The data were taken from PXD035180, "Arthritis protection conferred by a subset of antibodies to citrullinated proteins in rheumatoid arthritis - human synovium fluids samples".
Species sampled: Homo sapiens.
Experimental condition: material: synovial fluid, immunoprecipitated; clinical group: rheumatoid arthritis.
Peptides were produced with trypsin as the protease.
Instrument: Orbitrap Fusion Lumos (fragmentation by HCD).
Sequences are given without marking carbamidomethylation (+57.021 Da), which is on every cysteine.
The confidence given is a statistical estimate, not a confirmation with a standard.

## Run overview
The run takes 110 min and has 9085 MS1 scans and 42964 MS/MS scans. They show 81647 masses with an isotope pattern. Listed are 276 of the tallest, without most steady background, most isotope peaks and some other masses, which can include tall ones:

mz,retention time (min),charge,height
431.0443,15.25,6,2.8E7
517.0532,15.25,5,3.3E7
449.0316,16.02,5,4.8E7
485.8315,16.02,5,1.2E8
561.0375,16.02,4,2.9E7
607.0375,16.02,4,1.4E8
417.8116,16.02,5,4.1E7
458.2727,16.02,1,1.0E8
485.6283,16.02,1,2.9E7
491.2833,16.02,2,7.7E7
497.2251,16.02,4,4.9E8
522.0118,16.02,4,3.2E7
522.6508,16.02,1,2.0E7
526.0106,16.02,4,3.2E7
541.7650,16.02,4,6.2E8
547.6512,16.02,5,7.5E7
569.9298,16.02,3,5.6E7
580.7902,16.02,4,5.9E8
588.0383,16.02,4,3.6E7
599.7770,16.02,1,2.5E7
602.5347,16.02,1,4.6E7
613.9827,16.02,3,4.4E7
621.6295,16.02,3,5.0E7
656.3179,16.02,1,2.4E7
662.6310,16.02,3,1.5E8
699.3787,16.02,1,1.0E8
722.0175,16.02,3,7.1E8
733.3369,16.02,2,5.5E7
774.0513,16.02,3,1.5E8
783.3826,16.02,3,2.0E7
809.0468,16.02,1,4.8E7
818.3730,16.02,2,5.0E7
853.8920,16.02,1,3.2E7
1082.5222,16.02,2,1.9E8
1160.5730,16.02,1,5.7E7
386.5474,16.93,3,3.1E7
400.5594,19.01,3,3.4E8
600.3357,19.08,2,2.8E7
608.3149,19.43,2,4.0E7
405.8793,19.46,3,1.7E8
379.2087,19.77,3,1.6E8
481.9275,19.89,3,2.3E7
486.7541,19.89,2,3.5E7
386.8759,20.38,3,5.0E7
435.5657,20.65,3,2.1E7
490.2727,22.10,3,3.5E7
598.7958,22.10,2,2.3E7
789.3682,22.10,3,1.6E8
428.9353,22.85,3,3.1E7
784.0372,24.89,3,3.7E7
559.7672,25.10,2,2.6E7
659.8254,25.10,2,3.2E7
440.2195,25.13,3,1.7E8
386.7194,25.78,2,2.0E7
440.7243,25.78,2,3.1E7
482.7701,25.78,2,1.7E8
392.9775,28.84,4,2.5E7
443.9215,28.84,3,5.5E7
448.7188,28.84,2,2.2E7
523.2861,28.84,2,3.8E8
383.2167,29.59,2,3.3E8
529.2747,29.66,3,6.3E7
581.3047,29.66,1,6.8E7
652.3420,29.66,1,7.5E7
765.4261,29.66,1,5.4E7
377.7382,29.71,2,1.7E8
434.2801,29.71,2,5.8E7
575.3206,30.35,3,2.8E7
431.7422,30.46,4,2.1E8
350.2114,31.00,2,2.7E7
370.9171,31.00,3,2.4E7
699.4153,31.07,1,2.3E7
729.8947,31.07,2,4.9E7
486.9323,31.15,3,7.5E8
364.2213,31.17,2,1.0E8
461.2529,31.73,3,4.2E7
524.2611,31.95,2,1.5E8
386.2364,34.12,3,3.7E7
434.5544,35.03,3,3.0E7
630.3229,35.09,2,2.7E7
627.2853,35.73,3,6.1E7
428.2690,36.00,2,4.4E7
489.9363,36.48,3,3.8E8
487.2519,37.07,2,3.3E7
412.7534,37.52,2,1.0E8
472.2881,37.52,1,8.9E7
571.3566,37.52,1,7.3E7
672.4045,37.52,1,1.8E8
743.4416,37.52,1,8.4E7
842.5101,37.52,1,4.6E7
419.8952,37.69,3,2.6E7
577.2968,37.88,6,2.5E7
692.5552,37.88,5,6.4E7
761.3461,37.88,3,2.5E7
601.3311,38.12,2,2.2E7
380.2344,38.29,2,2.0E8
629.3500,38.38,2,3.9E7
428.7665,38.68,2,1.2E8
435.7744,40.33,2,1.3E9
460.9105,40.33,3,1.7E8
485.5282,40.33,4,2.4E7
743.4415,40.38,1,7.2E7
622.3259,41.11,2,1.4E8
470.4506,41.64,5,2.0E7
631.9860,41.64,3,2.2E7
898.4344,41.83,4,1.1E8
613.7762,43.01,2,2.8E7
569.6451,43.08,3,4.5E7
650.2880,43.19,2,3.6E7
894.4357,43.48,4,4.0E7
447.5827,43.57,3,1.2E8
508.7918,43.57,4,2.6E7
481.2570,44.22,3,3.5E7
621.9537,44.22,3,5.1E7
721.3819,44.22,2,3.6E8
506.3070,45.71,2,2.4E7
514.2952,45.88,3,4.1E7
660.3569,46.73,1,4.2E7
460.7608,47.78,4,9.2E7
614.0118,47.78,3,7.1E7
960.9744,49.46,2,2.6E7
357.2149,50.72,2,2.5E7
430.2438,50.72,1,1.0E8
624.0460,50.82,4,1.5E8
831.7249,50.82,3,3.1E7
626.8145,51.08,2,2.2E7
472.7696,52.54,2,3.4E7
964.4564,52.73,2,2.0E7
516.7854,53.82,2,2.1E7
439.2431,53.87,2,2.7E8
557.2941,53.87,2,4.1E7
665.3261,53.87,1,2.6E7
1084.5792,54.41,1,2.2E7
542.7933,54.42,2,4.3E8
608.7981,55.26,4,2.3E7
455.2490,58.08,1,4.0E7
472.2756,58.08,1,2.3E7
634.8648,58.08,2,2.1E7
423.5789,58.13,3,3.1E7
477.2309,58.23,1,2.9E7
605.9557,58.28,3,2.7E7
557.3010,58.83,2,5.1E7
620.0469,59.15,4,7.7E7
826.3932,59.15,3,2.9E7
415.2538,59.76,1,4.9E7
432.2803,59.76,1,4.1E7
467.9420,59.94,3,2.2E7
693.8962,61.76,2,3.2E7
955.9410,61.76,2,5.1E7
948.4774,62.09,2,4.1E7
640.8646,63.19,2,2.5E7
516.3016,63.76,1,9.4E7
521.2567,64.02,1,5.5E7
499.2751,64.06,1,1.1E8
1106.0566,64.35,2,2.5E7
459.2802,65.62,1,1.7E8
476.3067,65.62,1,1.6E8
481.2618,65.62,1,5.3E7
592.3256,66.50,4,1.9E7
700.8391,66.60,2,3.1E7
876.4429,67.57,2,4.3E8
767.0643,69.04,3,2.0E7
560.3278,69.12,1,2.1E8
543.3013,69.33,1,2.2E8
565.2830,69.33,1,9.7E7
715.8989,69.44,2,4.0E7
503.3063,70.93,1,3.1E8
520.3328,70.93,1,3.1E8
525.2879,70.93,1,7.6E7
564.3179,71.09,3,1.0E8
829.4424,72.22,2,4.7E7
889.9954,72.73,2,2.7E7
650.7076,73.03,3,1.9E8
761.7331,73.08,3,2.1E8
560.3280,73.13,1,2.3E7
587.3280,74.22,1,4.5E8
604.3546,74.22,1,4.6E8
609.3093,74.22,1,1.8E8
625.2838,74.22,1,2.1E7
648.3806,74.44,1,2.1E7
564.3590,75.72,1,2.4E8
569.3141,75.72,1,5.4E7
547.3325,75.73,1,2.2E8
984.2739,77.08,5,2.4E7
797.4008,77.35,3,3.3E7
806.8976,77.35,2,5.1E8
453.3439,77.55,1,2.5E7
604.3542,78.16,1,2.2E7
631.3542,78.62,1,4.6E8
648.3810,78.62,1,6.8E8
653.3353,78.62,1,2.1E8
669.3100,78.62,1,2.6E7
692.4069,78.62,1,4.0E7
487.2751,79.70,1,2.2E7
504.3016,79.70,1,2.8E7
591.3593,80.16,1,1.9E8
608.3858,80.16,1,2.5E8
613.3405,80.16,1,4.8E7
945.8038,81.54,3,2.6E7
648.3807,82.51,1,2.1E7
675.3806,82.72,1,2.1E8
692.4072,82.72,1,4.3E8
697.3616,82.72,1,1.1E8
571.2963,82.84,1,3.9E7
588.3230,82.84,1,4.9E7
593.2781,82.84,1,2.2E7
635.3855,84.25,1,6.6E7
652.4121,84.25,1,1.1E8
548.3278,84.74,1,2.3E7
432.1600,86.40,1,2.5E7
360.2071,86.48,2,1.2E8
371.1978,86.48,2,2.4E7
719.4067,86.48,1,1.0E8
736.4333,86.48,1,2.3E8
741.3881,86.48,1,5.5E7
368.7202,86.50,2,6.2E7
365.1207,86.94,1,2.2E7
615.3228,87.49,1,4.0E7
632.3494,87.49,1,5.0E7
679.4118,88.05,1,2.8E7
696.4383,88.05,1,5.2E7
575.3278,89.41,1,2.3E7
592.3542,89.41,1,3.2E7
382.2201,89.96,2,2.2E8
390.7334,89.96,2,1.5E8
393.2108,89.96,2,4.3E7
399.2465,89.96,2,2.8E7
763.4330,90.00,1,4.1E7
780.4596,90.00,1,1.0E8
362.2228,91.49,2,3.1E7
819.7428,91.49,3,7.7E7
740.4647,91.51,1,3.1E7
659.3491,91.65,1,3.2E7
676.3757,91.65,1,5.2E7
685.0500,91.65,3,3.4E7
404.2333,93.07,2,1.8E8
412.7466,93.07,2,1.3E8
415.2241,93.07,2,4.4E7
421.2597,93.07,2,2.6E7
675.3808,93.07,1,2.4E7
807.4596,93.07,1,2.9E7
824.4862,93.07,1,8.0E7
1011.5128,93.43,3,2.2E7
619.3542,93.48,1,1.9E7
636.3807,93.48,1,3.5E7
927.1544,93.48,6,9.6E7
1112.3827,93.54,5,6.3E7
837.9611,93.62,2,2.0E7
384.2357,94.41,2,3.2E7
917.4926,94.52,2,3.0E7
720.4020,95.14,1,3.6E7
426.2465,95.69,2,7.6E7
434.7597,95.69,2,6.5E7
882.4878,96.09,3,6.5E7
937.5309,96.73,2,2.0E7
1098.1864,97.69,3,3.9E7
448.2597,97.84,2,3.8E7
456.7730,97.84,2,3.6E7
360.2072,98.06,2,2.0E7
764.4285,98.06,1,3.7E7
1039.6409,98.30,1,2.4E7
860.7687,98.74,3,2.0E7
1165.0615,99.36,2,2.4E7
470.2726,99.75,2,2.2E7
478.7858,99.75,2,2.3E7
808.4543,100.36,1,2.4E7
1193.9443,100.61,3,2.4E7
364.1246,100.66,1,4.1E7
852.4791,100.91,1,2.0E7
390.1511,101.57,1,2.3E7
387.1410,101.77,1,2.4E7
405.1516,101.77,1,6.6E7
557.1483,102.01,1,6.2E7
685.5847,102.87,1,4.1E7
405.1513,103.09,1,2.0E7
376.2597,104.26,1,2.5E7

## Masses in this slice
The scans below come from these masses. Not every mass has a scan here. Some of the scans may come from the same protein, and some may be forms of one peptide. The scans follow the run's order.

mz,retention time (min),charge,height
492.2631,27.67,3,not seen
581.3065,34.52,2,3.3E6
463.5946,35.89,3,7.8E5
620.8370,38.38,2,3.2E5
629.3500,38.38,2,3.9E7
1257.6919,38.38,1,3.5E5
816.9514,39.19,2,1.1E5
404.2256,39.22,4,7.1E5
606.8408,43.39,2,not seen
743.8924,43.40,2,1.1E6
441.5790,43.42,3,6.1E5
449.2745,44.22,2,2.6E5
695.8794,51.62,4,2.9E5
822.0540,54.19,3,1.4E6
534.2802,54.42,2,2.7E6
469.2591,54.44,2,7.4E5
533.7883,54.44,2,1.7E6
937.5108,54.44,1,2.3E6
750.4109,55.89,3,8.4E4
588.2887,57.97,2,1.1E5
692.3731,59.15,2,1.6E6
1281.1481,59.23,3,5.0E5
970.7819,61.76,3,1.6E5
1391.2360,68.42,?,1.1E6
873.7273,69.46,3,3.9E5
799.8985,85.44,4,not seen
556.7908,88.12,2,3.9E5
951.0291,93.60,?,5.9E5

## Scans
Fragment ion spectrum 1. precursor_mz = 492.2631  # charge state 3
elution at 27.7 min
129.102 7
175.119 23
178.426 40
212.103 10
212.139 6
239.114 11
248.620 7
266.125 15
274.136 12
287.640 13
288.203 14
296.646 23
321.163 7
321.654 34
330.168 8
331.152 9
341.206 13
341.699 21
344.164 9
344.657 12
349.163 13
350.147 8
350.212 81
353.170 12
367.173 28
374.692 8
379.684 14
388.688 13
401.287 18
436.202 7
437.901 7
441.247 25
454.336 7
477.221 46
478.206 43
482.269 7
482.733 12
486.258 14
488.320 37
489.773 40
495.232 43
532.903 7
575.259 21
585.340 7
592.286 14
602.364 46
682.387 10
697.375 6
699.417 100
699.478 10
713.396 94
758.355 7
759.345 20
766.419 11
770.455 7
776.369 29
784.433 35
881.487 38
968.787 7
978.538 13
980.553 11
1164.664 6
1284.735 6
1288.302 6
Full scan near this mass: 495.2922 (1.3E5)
What each peak is:
175.119 y1 +R
288.203 y2 +I
401.287 y3 +L
488.320 y4 +S
602.364 y5 +N
699.417 y6 +P
350.212 y6 2+
770.455 y7 +A
980.553 y9 +PP[Oxidation]
367.173 b3 +QTH
495.232 b4 +Q
592.286 b5 +P
296.646 b5 2+
353.170 b6 2+ +P[Oxidation]
776.369 b7 +A
388.688 b7 2+
585.340 y5-NH3
682.387 y6-NH3
341.206 y6-H2O 2+
341.699 y6-NH3 2+
482.269 y9-NH3 2+
212.103 b2-H2O
349.163 b3-H2O
350.147 b3-NH3
477.221 b4-H2O
478.206 b4-NH3
239.114 b4-H2O 2+
575.259 b5-NH3
287.640 b5-H2O 2+
344.164 b6-H2O 2+
344.657 b6-NH3 2+
758.355 b7-H2O
759.345 b7-NH3
379.684 b7-H2O 2+
486.258 precursor-H2O 3+
266.125 int. HQ
Sequence: QTHQPP[Oxidation]APNSLIR
Match confidence: 90%

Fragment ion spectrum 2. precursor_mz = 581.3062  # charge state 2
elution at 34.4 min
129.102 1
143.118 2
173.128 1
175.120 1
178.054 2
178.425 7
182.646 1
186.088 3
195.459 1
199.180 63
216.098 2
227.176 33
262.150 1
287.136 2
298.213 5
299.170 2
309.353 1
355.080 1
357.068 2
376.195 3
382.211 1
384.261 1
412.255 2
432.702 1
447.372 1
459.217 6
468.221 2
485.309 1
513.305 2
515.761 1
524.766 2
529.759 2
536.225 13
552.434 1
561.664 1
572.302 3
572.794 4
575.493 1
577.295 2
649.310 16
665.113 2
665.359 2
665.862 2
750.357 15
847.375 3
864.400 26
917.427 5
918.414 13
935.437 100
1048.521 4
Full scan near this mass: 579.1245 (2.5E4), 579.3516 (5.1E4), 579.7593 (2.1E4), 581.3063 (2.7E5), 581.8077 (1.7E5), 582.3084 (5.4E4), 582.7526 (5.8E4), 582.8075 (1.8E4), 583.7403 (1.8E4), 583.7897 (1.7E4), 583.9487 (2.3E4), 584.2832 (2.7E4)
What each peak is:
175.120 y1 +R
262.150 y2 +S
376.195 y3 +N
536.225 y4 +C
649.310 y5 +L
750.357 y6 +T
864.400 y7 +N
432.702 y7 2+
935.437 y8 +A
468.221 y8 2+
1048.521 y9 +I
524.766 y9 2+
227.176 b2 +LI
298.213 b3 +A
412.255 b4 +N
513.305 b5 +T
847.375 y7-NH3
917.427 y8-H2O
918.414 y8-NH3
459.217 y8-H2O 2+
515.761 y9-H2O 2+
199.180 a2
384.261 a4
485.309 a5
572.302 precursor-H2O 2+
572.794 precursor-NH3 2+
186.088 int. AN
216.098 int. NT
287.136 int. ANT
299.170 int. IAN
Sequence: LIANTLCNSR
Match confidence: 99%

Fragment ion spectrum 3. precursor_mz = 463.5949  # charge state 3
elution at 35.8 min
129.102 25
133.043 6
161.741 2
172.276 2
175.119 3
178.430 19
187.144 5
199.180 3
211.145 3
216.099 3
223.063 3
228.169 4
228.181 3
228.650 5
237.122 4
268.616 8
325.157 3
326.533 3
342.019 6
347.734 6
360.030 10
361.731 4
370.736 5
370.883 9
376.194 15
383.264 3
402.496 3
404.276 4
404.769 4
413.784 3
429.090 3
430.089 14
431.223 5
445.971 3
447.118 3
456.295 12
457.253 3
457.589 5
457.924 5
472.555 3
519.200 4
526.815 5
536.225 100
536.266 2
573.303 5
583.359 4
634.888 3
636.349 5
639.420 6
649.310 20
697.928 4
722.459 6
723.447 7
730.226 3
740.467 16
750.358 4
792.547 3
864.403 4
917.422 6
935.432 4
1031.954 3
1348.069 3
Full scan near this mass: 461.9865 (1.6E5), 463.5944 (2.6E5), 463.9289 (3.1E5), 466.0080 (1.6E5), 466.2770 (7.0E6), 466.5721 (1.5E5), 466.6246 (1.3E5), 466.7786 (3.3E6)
Against scan 2, this peptide measures about 227.17 Da heavier. Shared peaks include that scan's y1, y3, y4, y5, y6, y7 and y8. Shifted by that mass: that scan's b4 to 639.420 (b6 here), b5 to 740.467 (b7 here).
What each peak is:
175.119 y1 +R
376.194 y3 +NS
536.225 y4 +C
268.616 y4 2+
649.310 y5 +L
325.157 y5 2+
750.358 y6 +T
864.403 y7 +N
935.432 y8 +A
228.169 b2 +VK
639.420 b6
740.467 b7 +T
370.736 b7 2+
519.200 y4-NH3
917.422 y8-H2O
636.349 y11-H2O 2+
211.145 b2-NH3
722.459 b7-H2O
723.447 b7-NH3
361.731 b7-H2O 2+
457.589 precursor-H2O 3+
216.099 int. NT
133.043 imm C(cam)
457.924 precursor-H2O 3+ isotope
Sequence: VKLIANTLCNSR
Match confidence: 99%

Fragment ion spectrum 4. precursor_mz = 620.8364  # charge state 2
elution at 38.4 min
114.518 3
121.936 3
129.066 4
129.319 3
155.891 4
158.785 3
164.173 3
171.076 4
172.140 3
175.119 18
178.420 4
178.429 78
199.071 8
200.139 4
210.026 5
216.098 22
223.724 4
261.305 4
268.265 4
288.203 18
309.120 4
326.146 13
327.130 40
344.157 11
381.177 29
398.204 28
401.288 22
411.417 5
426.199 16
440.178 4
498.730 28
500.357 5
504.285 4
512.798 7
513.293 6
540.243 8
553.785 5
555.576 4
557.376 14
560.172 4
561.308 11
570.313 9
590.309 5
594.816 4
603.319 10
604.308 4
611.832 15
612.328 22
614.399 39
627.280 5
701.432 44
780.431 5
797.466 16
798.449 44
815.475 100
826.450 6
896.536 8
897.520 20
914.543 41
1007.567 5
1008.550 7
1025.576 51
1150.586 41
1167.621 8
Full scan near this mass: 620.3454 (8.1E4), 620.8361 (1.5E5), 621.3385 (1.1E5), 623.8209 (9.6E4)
What each peak is:
175.119 y1 +R
288.203 y2 +L
401.288 y3 +L
500.357 y4 +V
557.376 y5 +G
614.399 y6 +G
701.432 y7 +S
815.475 y8 +N
914.543 y9 +V
1025.576 y10 +Q[Ammonia-loss]
513.293 y10 2+
570.313 y11 2+ +N
216.098 b2 +TN
327.130 b3 +Q[Ammonia-loss]
426.199 b4 +V
540.243 b5 +N
627.280 b6 +S
797.466 y8-H2O
798.449 y8-NH3
896.536 y9-H2O
897.520 y9-NH3
1007.567 y10-H2O
1008.550 y10-NH3
504.285 y10-H2O 2+
561.308 y11-H2O 2+
199.071 b2-NH3
309.120 b3-H2O
398.204 a4
611.832 precursor-H2O 2+
612.328 precursor-NH3 2+
Sequence: TNQ[Ammonia-loss]VNSGGVLLR
Match confidence: 75%

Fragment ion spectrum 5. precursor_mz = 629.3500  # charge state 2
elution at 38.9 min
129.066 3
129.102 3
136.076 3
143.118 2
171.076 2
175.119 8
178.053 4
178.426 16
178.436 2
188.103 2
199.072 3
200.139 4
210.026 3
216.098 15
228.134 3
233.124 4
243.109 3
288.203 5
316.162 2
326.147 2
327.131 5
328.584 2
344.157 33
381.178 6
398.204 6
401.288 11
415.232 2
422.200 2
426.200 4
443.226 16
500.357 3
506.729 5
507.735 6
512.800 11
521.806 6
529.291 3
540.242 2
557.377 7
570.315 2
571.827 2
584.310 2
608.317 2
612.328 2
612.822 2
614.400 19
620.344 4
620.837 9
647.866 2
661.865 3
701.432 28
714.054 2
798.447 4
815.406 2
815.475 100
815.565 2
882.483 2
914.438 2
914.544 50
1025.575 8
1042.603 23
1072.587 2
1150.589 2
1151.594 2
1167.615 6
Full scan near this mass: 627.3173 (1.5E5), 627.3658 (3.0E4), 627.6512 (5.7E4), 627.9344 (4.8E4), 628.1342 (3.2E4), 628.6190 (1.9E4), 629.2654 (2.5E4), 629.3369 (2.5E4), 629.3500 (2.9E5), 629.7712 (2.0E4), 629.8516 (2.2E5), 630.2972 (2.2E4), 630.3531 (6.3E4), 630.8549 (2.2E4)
What each peak is:
175.119 y1 +R
288.203 y2 +L
401.288 y3 +L
500.357 y4 +V
557.377 y5 +G
614.400 y6 +G
701.432 y7 +S
815.475 y8 +N
914.544 y9 +V
1042.603 y10 +Q
521.806 y10 2+
216.098 b2 +TN
344.157 b3 +Q
443.226 b4 +V
798.447 y8-NH3
1025.575 y10-NH3
512.800 y10-H2O 2+
570.315 y11-NH3 2+
199.072 b2-NH3
326.147 b3-H2O
327.131 b3-NH3
426.200 b4-NH3
540.242 b5-NH3
188.103 a2
316.162 a3
415.232 a4
620.344 precursor-H2O 2+
620.837 precursor-NH3 2+
200.139 int. QV-CO
228.134 int. QV
243.109 int. NQ
Sequence: TNQVNSGGVLLR
Match confidence: 99%

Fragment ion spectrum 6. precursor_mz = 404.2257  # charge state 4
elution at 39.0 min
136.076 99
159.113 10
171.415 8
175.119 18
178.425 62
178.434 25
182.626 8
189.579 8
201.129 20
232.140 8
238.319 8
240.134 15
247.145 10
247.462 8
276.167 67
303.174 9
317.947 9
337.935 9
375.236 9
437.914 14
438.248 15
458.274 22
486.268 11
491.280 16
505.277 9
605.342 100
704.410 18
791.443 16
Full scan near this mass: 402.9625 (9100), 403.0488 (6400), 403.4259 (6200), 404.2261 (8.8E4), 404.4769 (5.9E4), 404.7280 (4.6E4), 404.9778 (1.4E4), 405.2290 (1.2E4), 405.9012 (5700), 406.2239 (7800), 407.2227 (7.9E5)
What each peak is:
175.119 y1 +R
276.167 y2 +T
375.236 y3 +V
458.274 y4 +T[Dehydrated]
605.342 y5 +F
303.174 y5 2+
704.410 y6 +V
791.443 y7 +S
505.277 b8 2+
247.145 int. VF
136.076 imm Y
Sequence: YKQKFQSVFT[Dehydrated]VTR
Match confidence: 90%

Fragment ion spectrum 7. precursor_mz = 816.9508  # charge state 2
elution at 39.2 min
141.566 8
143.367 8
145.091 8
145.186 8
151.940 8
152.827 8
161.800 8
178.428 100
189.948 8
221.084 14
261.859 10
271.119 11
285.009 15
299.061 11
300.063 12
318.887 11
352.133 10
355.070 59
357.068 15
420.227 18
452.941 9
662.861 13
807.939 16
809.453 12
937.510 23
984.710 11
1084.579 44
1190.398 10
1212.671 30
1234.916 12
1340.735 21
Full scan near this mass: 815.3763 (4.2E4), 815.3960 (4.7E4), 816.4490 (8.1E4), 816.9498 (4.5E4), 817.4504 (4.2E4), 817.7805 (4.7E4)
What each peak is:
809.453 y7
937.510 y8 +Q
1084.579 y9 +F
1212.671 y10 +K
1340.735 y11 +Q
420.227 b3 +YKQ
807.939 precursor-NH3 2+
Sequence: YKQKFQSVFTVTR selected as M+1
Match confidence: 90%

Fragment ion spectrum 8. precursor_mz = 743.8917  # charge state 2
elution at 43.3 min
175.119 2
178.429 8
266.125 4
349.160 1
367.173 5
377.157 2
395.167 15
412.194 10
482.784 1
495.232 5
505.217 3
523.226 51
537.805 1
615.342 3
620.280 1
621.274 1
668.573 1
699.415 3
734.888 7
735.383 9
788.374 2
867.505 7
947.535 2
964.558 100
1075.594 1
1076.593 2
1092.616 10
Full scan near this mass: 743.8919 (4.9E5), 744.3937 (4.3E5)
Against scan 1, this peptide measures about 12.00 Da heavier. The peaks in common include that scan's y1 and y6. Shifted by that mass: that scan's b7 to 788.374.
What each peak is:
175.119 y1 +R
699.415 y6
867.505 y8 +PA
964.558 y9 +P
482.784 y9 2+
1092.616 y10 +Q
615.342 y11 2+ +H
395.167 b3 +[Formyl]-QTH
523.226 b4 +Q
620.280 b5 +P
788.374 b7 +PA
947.535 y9-NH3
1075.594 y10-NH3
537.805 y10-H2O 2+
377.157 b3-H2O
505.217 b4-H2O
367.173 a3
495.232 a4
734.888 precursor-H2O 2+
735.383 precursor-NH3 2+
266.125 int. HQ
Sequence: [Formyl]-QTHQPPAPNSLIR
Match confidence: 70%
Next best: QT[Formyl]HQPPAPNSLIR - 20%
Same sequence; the site is what is uncertain.

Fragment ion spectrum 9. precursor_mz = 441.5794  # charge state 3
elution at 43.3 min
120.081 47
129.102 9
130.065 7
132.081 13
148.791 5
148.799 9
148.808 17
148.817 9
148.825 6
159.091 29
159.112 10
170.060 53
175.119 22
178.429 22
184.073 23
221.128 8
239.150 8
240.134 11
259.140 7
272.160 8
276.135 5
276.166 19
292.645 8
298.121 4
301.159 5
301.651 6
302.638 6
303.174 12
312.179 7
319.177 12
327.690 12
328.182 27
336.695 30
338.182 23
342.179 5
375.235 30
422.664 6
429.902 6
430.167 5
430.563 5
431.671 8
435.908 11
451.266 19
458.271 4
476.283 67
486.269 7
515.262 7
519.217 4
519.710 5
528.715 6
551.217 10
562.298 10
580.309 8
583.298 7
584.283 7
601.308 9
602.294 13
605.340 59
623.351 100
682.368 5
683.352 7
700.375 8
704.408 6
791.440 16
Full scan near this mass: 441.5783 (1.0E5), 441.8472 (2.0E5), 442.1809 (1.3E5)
Compared with scan 6, the neutral mass is about 291.16 Da lighter. Recurring here: scan 6's y1, y2, y3 and y7.
What each peak is:
175.119 y1 +R
276.166 y2 +T
375.235 y3 +V
476.283 y4 +T
623.351 y5 +F
312.179 y5 2+
791.440 y7 +S[Dehydrated]V
601.308 b5
301.159 b5 2+
700.375 b6 +V
259.140 y2-NH3
458.271 y4-H2O
605.340 y5-H2O
303.174 y5-H2O 2+
704.408 y6-H2O
239.150 b2-H2O
240.134 b2-NH3
120.081 b2-H2O 2+
515.262 b4-NH3
583.298 b5-H2O
584.283 b5-NH3
292.645 b5-NH3 2+
682.368 b6-H2O
683.352 b6-NH3
342.179 b6-NH3 2+
276.135 int. FQ
Sequence: QKFQS[Dehydrated]VFTVTR
Match confidence: 90%

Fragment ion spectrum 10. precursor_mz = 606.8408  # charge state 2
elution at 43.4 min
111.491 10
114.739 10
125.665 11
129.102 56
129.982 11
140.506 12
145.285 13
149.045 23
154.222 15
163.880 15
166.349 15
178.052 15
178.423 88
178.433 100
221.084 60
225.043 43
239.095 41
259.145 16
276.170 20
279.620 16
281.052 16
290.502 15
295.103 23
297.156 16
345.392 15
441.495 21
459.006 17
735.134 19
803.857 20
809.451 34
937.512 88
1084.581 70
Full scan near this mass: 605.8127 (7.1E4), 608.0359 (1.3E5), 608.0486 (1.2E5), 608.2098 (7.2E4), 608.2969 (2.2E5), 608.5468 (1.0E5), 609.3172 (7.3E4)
What each peak is:
809.451 y7
1084.581 y9 +FQ
276.170 b2 +KF
937.512 b8
259.145 b2-NH3
Sequence: KFQSVFTVTR
Match confidence: 85%

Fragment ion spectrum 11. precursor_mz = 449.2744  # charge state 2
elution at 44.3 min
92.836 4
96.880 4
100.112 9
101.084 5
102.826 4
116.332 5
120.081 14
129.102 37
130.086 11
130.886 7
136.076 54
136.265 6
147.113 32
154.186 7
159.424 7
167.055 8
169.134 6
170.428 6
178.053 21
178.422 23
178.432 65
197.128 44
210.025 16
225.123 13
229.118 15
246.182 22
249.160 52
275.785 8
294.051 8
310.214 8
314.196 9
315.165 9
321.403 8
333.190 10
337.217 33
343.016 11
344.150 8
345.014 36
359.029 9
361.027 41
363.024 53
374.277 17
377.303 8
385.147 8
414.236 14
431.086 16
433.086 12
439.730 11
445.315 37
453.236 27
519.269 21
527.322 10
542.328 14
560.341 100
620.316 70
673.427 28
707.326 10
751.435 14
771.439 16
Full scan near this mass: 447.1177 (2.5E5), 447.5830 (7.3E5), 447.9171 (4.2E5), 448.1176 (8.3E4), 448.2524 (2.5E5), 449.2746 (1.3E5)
What each peak is:
147.113 y1 +K
246.182 y2 +V
374.277 y3 +K
445.315 y4 +A
560.341 y5 +D
673.427 y6 +L
337.217 y6 2+
225.123 b2 +[Gln->pyro-Glu]-QL
453.236 b4 +LD
751.435 b7 +AKV
129.102 y1-H2O
130.086 y1-NH3
542.328 y5-H2O
197.128 a2
310.214 a3
315.165 int. DAK
414.236 int. DAKV
Sequence: [Gln->pyro-Glu]-QLLDAKVK
Match confidence: 99%

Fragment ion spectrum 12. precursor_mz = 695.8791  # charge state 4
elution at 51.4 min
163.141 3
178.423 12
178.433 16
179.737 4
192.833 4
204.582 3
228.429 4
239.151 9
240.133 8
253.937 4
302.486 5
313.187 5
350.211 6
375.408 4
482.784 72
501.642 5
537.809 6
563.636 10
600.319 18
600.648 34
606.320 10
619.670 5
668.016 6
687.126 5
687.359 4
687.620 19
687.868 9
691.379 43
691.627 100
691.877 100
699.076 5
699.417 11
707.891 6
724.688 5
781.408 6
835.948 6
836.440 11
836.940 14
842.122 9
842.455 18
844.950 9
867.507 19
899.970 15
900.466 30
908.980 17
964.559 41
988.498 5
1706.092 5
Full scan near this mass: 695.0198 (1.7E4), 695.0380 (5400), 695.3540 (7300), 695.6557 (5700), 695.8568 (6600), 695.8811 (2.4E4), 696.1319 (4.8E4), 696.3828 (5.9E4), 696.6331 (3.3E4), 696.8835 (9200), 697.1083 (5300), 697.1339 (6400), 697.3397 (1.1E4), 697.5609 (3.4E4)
What each peak is:
699.417 y6
350.211 y6 2+
867.507 y8 +PA
964.559 y9 +P
482.784 y9 2+
842.122 y22 3+
844.950 b14 2+
563.636 b14 3+
908.980 b15 2+ +Q
606.320 b15 3+
537.809 y10-H2O 2+
239.151 b2-H2O
240.133 b2-NH3
835.948 b14-H2O 2+
836.440 b14-NH3 2+
899.970 b15-H2O 2+
900.466 b15-NH3 2+
691.379 precursor-H2O 4+
691.627 precursor-NH3 4+
691.877 precursor-NH3 4+ isotope
836.940 b14-NH3 2+ isotope
842.455 y22 3+ isotope
Sequence: QKFQSVFTVTRQTHQPPAPNSLIR
Match confidence: 60%

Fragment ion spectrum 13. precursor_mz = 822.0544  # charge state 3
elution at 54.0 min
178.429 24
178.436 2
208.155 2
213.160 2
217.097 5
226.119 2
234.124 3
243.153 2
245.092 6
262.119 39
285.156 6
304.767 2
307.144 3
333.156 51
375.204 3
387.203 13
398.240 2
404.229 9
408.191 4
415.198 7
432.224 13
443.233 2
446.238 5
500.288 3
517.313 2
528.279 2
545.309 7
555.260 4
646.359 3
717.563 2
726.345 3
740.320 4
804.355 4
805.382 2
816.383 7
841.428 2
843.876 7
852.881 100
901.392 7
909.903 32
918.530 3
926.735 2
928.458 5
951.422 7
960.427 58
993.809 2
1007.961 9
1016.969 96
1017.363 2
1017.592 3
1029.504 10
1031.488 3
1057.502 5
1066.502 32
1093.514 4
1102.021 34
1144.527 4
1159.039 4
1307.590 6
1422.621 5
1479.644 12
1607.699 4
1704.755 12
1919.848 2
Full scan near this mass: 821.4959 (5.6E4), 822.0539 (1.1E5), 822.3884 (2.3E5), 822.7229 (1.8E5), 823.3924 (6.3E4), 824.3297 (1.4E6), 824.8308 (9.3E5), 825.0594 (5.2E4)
What each peak is:
307.144 y2 +CK
408.191 y3 +T
555.260 y4 +F
841.428 y7 +TGK
928.458 y8 +S
1029.504 y9 +T
1144.527 y10 +D
1307.590 y11 +Y
1422.621 y12 +D
1479.644 y13 +G
740.320 y13 2+
1607.699 y14 +Q
804.355 y14 2+
1704.755 y15 +P
852.881 y15 2+
909.903 y16 2+ +N
1919.848 y17 +T
960.427 y17 2+
1016.969 y18 2+ +L
1066.502 y19 2+ +V
1102.021 y20 2+ +A
1159.039 y21 2+ +N
262.119 b2 +FN
333.156 b3 +A
432.224 b4 +V
545.309 b5 +L
646.359 b6 +T
843.876 y15-H2O 2+
901.392 y16-NH3 2+
951.422 y17-H2O 2+
1007.961 y18-H2O 2+
1057.502 y19-H2O 2+
1093.514 y20-NH3 2+
245.092 b2-NH3
415.198 b4-NH3
528.279 b5-NH3
234.124 a2
404.229 a4
517.313 a5
816.383 precursor-NH3 3+
213.160 int. VL
226.119 int. PQ
285.156 int. NAV
398.240 int. NAVL
Sequence: FNAVLTNPQGDYDTSTGKFTCK
Match confidence: 99%

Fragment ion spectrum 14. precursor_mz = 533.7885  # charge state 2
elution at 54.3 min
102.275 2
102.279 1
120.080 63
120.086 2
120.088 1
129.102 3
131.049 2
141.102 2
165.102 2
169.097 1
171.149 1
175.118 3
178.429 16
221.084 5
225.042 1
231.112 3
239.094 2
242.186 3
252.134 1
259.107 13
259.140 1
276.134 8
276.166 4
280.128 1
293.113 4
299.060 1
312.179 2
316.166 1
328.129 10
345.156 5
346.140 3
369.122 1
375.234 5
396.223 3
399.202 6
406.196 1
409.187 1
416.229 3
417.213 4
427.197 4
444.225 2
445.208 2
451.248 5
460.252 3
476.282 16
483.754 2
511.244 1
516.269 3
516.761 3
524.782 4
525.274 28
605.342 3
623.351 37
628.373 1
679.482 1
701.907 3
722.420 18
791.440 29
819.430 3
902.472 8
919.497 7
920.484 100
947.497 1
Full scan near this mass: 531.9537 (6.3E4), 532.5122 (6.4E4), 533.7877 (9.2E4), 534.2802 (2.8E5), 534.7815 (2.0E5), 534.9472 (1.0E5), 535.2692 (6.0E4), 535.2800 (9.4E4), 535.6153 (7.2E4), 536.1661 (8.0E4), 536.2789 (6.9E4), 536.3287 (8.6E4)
Against scan 9, the neutral mass is about 256.15 Da lighter. The peaks in common include scan 9's y1, y2, y3, y4, y5, y5 2+ and y7. Shifted by that mass: scan 9's b5 to 345.156 (b3 here), b6 to 444.225 (b4 here).
What each peak is:
175.118 y1 +R
276.166 y2 +T
375.234 y3 +V
476.282 y4 +T
623.351 y5 +F
312.179 y5 2+
722.420 y6 +V
791.440 y7 +S[Dehydrated]
396.223 y7 2+
919.497 y8 +Q
460.252 y8 2+
276.134 b2 +FQ
345.156 b3 +S[Dehydrated]
444.225 b4 +V
259.140 y2-NH3
605.342 y5-H2O
902.472 y8-NH3
451.248 y8-H2O 2+
259.107 b2-NH3
328.129 b3-NH3
427.197 b4-NH3
416.229 a4
524.782 precursor-H2O 2+
525.274 precursor-NH3 2+
141.102 int. S[Dehydrated]V-CO
169.097 int. S[Dehydrated]V
316.166 int. S[Dehydrated]VF
417.213 int. S[Dehydrated]VFT
120.080 imm F
Sequence: FQS[Dehydrated]VFTVTR
Match confidence: 90%

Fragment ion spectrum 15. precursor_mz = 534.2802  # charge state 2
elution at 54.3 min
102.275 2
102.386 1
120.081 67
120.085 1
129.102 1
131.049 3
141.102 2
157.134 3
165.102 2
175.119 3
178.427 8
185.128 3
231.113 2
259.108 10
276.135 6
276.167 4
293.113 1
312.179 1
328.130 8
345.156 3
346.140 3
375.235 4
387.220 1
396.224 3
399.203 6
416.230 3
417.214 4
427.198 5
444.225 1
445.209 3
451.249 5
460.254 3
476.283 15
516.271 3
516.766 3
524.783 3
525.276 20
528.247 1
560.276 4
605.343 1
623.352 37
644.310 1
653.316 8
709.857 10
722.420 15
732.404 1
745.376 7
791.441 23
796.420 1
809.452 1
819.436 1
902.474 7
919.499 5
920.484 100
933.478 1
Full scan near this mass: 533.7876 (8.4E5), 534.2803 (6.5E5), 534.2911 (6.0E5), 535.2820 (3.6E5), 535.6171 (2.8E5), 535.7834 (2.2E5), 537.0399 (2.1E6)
Relative to scan 14, the neutral mass is about 0.98 Da heavier. The peaks in common include scan 14's y1, y2, y3, y4, y5, y5 2+ and y6. Shifted by that mass: that scan's b3 to 346.140, b4 to 445.209, y8 to 920.484.
What each peak is:
175.119 y1 +R
276.167 y2 +T
375.235 y3 +V
476.283 y4 +T
623.352 y5 +F
312.179 y5 2+
722.420 y6 +V
809.452 y7 +S
920.484 y8 +Q[Ammonia-loss]
259.108 b2 +FQ[Ammonia-loss]
346.140 b3 +S
445.209 b4 +V
605.343 y5-H2O
791.441 y7-H2O
396.224 y7-H2O 2+
902.474 y8-H2O
328.130 b3-H2O
427.198 b4-H2O
231.113 a2
417.214 a4
525.276 precursor-H2O 2+
120.081 imm F
Sequence: FQ[Ammonia-loss]SVFTVTR
Match confidence: 70%

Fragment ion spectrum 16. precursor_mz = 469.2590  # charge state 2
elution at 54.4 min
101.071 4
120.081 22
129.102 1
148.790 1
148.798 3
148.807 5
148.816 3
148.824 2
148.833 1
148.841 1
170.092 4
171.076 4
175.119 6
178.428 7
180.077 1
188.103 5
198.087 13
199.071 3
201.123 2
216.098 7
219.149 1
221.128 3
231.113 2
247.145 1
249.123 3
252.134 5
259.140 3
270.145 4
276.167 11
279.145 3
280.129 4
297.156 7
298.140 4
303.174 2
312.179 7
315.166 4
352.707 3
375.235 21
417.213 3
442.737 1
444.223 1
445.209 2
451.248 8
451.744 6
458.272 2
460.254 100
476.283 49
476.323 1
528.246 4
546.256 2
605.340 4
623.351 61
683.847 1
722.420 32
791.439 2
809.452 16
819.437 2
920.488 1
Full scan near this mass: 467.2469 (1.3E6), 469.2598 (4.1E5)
Relative to scan 14, the neutral mass is about 129.06 Da lighter. The two peak together, so the shorter may have broken off the longer in the ion source. Recurring here: that scan's y1, y2, y3, y4, y5, y5 2+ and y6. Shifted by that mass: scan 14's b3 to 216.098 (b2 here), b4 to 315.166 (b3 here).
What each peak is:
175.119 y1 +R
276.167 y2 +T
375.235 y3 +V
476.283 y4 +T
623.351 y5 +F
312.179 y5 2+
722.420 y6 +V
809.452 y7 +S
216.098 b2 +QS
315.166 b3 +V
259.140 y2-NH3
458.272 y4-H2O
605.340 y5-H2O
303.174 y5-H2O 2+
352.707 y6-H2O 2+
791.439 y7-H2O
198.087 b2-H2O
199.071 b2-NH3
297.156 b3-H2O
298.140 b3-NH3
444.223 b4-H2O
445.209 b4-NH3
546.256 b5-NH3
101.071 a1
188.103 a2
460.254 precursor-H2O 2+
201.123 int. TV
219.149 int. VF-CO
221.128 int. FT-CO
231.113 int. FT-H2O
247.145 int. VF
249.123 int. FT
120.081 imm F
Sequence: QSVFTVTR
Match confidence: 99%

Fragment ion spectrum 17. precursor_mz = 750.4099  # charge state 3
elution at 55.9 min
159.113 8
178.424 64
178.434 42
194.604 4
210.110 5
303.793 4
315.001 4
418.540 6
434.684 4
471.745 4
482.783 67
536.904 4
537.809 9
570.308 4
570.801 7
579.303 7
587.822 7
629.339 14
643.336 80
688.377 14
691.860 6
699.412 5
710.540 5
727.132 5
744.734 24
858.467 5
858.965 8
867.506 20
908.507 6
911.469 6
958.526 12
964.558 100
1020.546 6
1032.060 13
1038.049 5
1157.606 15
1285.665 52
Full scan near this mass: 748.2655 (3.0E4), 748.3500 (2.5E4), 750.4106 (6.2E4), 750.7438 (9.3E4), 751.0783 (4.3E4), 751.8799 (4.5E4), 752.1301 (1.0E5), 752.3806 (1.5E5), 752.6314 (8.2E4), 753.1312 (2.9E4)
What each peak is:
699.412 y6
867.506 y8 +PA
964.558 y9 +P
482.783 y9 2+
858.467 y15 2+
958.526 y17 2+ +TV
1032.060 y18 2+ +F
688.377 y18 3+
1020.546 b9
1157.606 b10 +H
579.303 b10 2+
1285.665 b11 +Q
643.336 b11 2+
691.860 b12 2+ +P
1038.049 b19 2+
537.809 y10-H2O 2+
159.113 a2
744.734 precursor-NH3 3+
858.965 y15 2+ isotope
Sequence: SVFTVTRQTHQPPAPNSLIR
Match confidence: 90%

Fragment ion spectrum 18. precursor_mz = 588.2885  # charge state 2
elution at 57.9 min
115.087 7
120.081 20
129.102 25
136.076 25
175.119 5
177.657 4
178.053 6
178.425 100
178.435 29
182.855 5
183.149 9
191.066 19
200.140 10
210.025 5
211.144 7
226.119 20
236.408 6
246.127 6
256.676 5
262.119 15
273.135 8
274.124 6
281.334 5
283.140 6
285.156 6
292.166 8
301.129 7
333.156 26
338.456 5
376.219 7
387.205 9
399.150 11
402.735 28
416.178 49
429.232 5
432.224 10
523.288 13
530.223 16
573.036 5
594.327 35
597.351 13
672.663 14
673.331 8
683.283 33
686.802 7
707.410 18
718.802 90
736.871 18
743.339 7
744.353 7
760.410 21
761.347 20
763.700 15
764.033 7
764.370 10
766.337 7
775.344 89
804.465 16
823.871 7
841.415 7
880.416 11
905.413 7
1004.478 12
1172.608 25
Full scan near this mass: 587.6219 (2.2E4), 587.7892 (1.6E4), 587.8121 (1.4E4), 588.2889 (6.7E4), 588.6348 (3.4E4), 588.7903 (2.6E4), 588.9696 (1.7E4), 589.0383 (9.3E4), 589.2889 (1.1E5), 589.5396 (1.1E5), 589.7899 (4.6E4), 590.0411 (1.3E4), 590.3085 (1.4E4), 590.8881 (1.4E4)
Compared with scan 13, the neutral mass is about 1288.58 Da lighter. The peaks in common include scan 13's b2, b3 and b4. Shifted by that mass: scan 13's y13 to 191.066 (y2 here), y15 to 416.178 (y4 here).
What each peak is:
191.066 y2 +GD
416.178 y4 +PQ
530.223 y5 +N
744.353 y7 +LT
262.119 b2 +FN
333.156 b3 +A
432.224 b4 +V
399.150 y4-NH3
120.081 imm F
Sequence: FNAVLTNPQGD
Match confidence: 99%

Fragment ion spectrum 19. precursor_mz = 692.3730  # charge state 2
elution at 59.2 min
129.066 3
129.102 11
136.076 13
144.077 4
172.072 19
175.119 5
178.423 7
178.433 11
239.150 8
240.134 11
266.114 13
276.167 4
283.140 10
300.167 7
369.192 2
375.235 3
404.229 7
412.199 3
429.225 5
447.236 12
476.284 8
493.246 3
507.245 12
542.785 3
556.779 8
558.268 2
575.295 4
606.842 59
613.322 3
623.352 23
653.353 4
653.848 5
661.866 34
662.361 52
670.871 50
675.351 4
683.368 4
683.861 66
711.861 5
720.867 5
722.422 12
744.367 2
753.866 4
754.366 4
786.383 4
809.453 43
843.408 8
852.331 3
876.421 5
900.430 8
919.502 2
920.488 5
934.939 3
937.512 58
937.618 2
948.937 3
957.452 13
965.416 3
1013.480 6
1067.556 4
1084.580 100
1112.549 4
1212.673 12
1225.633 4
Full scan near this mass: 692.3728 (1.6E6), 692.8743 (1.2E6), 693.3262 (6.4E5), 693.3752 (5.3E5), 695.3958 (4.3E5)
Against scan 9, this peptide measures about 61.02 Da heavier. The peaks in common include that scan's y1, y2, y3, y4 and y5.
What each peak is:
175.119 y1 +R
276.167 y2 +T
375.235 y3 +V
476.284 y4 +T
623.352 y5 +F
722.422 y6 +V
809.453 y7 +S
937.512 y8 +Q
1084.580 y9 +F
1212.673 y10 +K
606.842 y10 2+
172.072 b1 +[Carbamyl]-Q
300.167 b2 +K
447.236 b3 +F
575.295 b4 +Q
919.502 y8-H2O
920.488 y8-NH3
1067.556 y9-NH3
283.140 b2-NH3
429.225 b3-H2O
558.268 b4-NH3
744.367 b6-NH3
144.077 a1
683.368 precursor-H2O 2+
683.861 precursor-NH3 2+
404.229 int. KFQ
Sequence: [Carbamyl]-QKFQSVFTVTR
Match confidence: 85%

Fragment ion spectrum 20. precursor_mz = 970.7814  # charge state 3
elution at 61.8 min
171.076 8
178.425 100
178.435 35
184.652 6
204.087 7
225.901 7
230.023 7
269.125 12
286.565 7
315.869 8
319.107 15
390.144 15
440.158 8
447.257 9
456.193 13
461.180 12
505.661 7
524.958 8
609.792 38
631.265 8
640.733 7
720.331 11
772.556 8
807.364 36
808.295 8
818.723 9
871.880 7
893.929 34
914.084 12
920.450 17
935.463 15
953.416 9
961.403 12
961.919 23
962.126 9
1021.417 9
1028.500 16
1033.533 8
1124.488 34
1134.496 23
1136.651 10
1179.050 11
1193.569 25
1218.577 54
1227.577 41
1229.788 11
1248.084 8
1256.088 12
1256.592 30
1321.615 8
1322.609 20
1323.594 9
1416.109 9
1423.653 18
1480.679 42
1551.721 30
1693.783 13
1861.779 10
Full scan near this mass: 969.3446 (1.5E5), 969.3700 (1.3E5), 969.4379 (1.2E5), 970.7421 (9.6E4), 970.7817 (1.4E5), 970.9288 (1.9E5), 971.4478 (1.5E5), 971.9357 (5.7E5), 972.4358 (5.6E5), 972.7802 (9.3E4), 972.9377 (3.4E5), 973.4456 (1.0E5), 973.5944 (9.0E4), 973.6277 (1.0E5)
What each peak is:
935.463 y8
1218.577 y11 +PGE
609.792 y11 2+
1551.721 y14 +M[Dioxidation]GI
1028.500 y20 2+
1179.050 y23 2+ +PGM[Oxidation]
1227.577 y24 2+ +P
1256.088 y25 2+ +G
1321.615 y26 2+ +M
269.125 b3 +NGP
440.158 b5-NH3
456.193 int. PGM[Oxidation]PG
1256.592 y25 2+ isotope
Sequence: NGPMGPPGM[Oxidation]PGVPGPM[Dioxidation]GIPGEPGEEGRYK
Match confidence: 30%
Next best: NGPMGPP[Oxidation]GMPGVPGPM[Dioxidation]GIPGEPGEEGRYK - 10%
Same sequence; the site is what is uncertain.

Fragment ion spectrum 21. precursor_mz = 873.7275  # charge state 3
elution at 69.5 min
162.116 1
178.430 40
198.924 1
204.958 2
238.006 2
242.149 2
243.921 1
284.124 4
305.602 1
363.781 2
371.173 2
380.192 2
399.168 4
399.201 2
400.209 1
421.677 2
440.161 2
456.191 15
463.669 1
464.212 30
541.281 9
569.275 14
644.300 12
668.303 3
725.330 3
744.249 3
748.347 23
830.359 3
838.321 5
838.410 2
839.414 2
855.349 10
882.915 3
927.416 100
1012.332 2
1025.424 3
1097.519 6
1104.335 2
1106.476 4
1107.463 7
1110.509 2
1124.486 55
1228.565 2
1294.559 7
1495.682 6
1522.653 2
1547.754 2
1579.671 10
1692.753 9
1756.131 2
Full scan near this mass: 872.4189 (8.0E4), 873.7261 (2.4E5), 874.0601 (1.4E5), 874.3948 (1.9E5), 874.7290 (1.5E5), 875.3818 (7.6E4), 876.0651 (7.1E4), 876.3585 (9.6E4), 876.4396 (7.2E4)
What each peak is:
644.300 y6
830.359 y8 +GE
927.416 y9 +P
464.212 y9 2+
1097.519 y11 +GI
1228.565 y12 +M
1495.682 y15 +P[Oxidation]GP
748.347 y15 2+
1110.509 y23 2+
1025.424 b11
1124.486 b12 +V
1294.559 b14 +P[Oxidation]G
1522.653 b16 +PM
1579.671 b17 +G
1692.753 b18 +I
440.161 b5-NH3
1106.476 b12-H2O
1107.463 b12-NH3
284.124 int. PGE
399.168 int. P[Oxidation]GPM
456.191 int. P[Oxidation]GPMG
569.275 int. P[Oxidation]GPMGI
Sequence: NGPMGPPGM[Dioxidation]PGVP[Oxidation]GPMGIPGEPGEEGR
Match confidence: 35%

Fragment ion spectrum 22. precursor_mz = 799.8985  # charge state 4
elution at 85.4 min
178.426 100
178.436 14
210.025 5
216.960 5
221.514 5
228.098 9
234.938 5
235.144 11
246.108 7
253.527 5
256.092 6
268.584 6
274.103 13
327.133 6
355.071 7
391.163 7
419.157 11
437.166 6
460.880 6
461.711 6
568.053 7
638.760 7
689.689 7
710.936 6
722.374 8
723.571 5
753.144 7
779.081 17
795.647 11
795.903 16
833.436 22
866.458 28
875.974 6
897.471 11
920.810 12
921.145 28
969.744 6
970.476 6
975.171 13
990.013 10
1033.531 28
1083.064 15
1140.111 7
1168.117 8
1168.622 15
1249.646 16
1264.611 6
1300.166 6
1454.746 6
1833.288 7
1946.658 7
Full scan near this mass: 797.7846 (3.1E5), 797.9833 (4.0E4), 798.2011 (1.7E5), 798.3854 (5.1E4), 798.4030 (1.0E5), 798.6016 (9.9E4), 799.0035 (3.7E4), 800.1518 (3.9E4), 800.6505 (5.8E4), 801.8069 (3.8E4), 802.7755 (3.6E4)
What each peak is:
990.013 y17 2+
1033.531 y18 2+ +S
1083.064 y19 2+ +V
722.374 y19 3+
1168.117 y21 2+ +GI
779.081 y21 3+
1249.646 y22 2+ +Y
833.436 y22 3+
866.458 y23 3+ +V
920.810 y24 3+ +Y
975.171 y25 3+ +Y
274.103 b3 +DGT
437.166 b4 +Y
256.092 b3-H2O
419.157 b4-H2O
246.108 a3
795.647 precursor-NH3 4+
795.903 precursor-NH3 4+ isotope
921.145 y24 3+ isotope
1168.622 y21 2+ isotope
Sequence: DGTYYVYGIVSWGLECGKRPGVYTQVTK
Match confidence: 90%

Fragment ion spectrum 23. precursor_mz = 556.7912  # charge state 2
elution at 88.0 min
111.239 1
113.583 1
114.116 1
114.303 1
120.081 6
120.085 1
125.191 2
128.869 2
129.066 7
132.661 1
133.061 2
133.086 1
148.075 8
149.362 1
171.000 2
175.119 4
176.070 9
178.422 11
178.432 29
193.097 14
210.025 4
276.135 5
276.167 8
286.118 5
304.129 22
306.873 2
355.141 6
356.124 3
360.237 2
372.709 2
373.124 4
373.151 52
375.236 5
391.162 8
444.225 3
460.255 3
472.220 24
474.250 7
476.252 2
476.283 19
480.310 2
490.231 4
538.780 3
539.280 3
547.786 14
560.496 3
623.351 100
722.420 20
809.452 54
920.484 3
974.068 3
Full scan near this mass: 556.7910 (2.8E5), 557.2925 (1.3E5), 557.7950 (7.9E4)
Relative to scan 14, this peptide measures about 46.01 Da heavier. Recurring here: scan 14's y1, y2, y3, y4, y5 and y6. Moved by the same mass: that scan's b3 to 391.162, b4 to 490.231.
What each peak is:
175.119 y1 +R
276.167 y2 +T
375.236 y3 +V
476.283 y4 +T
623.351 y5 +F
722.420 y6 +V
809.452 y7 +S
176.070 b1 +[Formyl]-F
304.129 b2 +Q
391.162 b3 +S
490.231 b4 +V
920.484 y8-NH3
460.255 y8-H2O 2+
286.118 b2-H2O
373.151 b3-H2O
472.220 b4-H2O
148.075 a1
276.135 a2
547.786 precursor-H2O 2+
120.081 imm F
Sequence: [Formyl]-FQSVFTVTR
Match confidence: 90%

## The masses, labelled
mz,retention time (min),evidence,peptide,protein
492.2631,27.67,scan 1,QTHQPP[Oxidation]APNSLIR,C1QC
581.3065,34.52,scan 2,LIANTLCNSR,HABP2
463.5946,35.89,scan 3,VKLIANTLCNSR,HABP2
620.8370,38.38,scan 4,TNQ[Ammonia-loss]VNSGGVLLR (uncertain),"C1QC, if the peptide is right"
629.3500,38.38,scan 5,TNQVNSGGVLLR,C1QC
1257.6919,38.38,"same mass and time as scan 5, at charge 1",TNQVNSGGVLLR,C1QC
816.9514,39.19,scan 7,YKQKFQSVFTVTR selected as M+1,C1QC
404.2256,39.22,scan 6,YKQKFQSVFT[Dehydrated]VTR,C1QC
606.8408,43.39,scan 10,KFQSVFTVTR,C1QC
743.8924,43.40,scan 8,[Formyl]-QTHQPPAPNSLIR (site uncertain),C1QC
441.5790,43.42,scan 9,QKFQS[Dehydrated]VFTVTR,C1QC
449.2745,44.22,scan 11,[Gln->pyro-Glu]-QLLDAKVK,HABP2
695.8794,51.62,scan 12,QKFQSVFTVTRQTHQPPAPNSLIR (uncertain),"C1QC, if the peptide is right"
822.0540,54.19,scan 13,FNAVLTNPQGDYDTSTGKFTCK,C1QC
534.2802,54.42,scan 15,FQ[Ammonia-loss]SVFTVTR (uncertain),"C1QC, if the peptide is right"
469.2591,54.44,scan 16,QSVFTVTR,C1QC
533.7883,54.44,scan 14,FQS[Dehydrated]VFTVTR,C1QC
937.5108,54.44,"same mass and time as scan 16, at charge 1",QSVFTVTR,C1QC
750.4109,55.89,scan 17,SVFTVTRQTHQPPAPNSLIR,C1QC
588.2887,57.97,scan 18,FNAVLTNPQGD,C1QC
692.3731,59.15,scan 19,[Carbamyl]-QKFQSVFTVTR,C1QC
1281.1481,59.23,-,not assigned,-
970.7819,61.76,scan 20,NGPMGPPGM[Oxidation]PGVPGPM[Dioxidation]GIPGEPGEEGRYK (only a guess),"C1QC, if the peptide is right"
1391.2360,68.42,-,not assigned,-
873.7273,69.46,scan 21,NGPMGPPGM[Dioxidation]PGVP[Oxidation]GPMGIPGEPGEEGR (only a guess),"C1QC, if the peptide is right"
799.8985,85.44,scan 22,DGTYYVYGIVSWGLECGKRPGVYTQVTK,HABP2
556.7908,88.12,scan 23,[Formyl]-FQSVFTVTR,C1QC
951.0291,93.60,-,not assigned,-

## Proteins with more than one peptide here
- Scans 1, 5, 6, 7, 8, 9, 10, 13, 14, 16, 17, 18, 19 and 23: 10 peptides of Complement C1q subcomponent subunit C (C1QC, P02747). These scans cover residues 114-161 and 199-210 of its 245 residues. Scans 4, 12, 15, 20 and 21 may belong here too.
- Scans 2, 3, 11 and 22: 4 peptides of Factor VII-activating protease (HABP2, Q14520). These scans cover residues 463-480 and 518-545 of its 560 residues.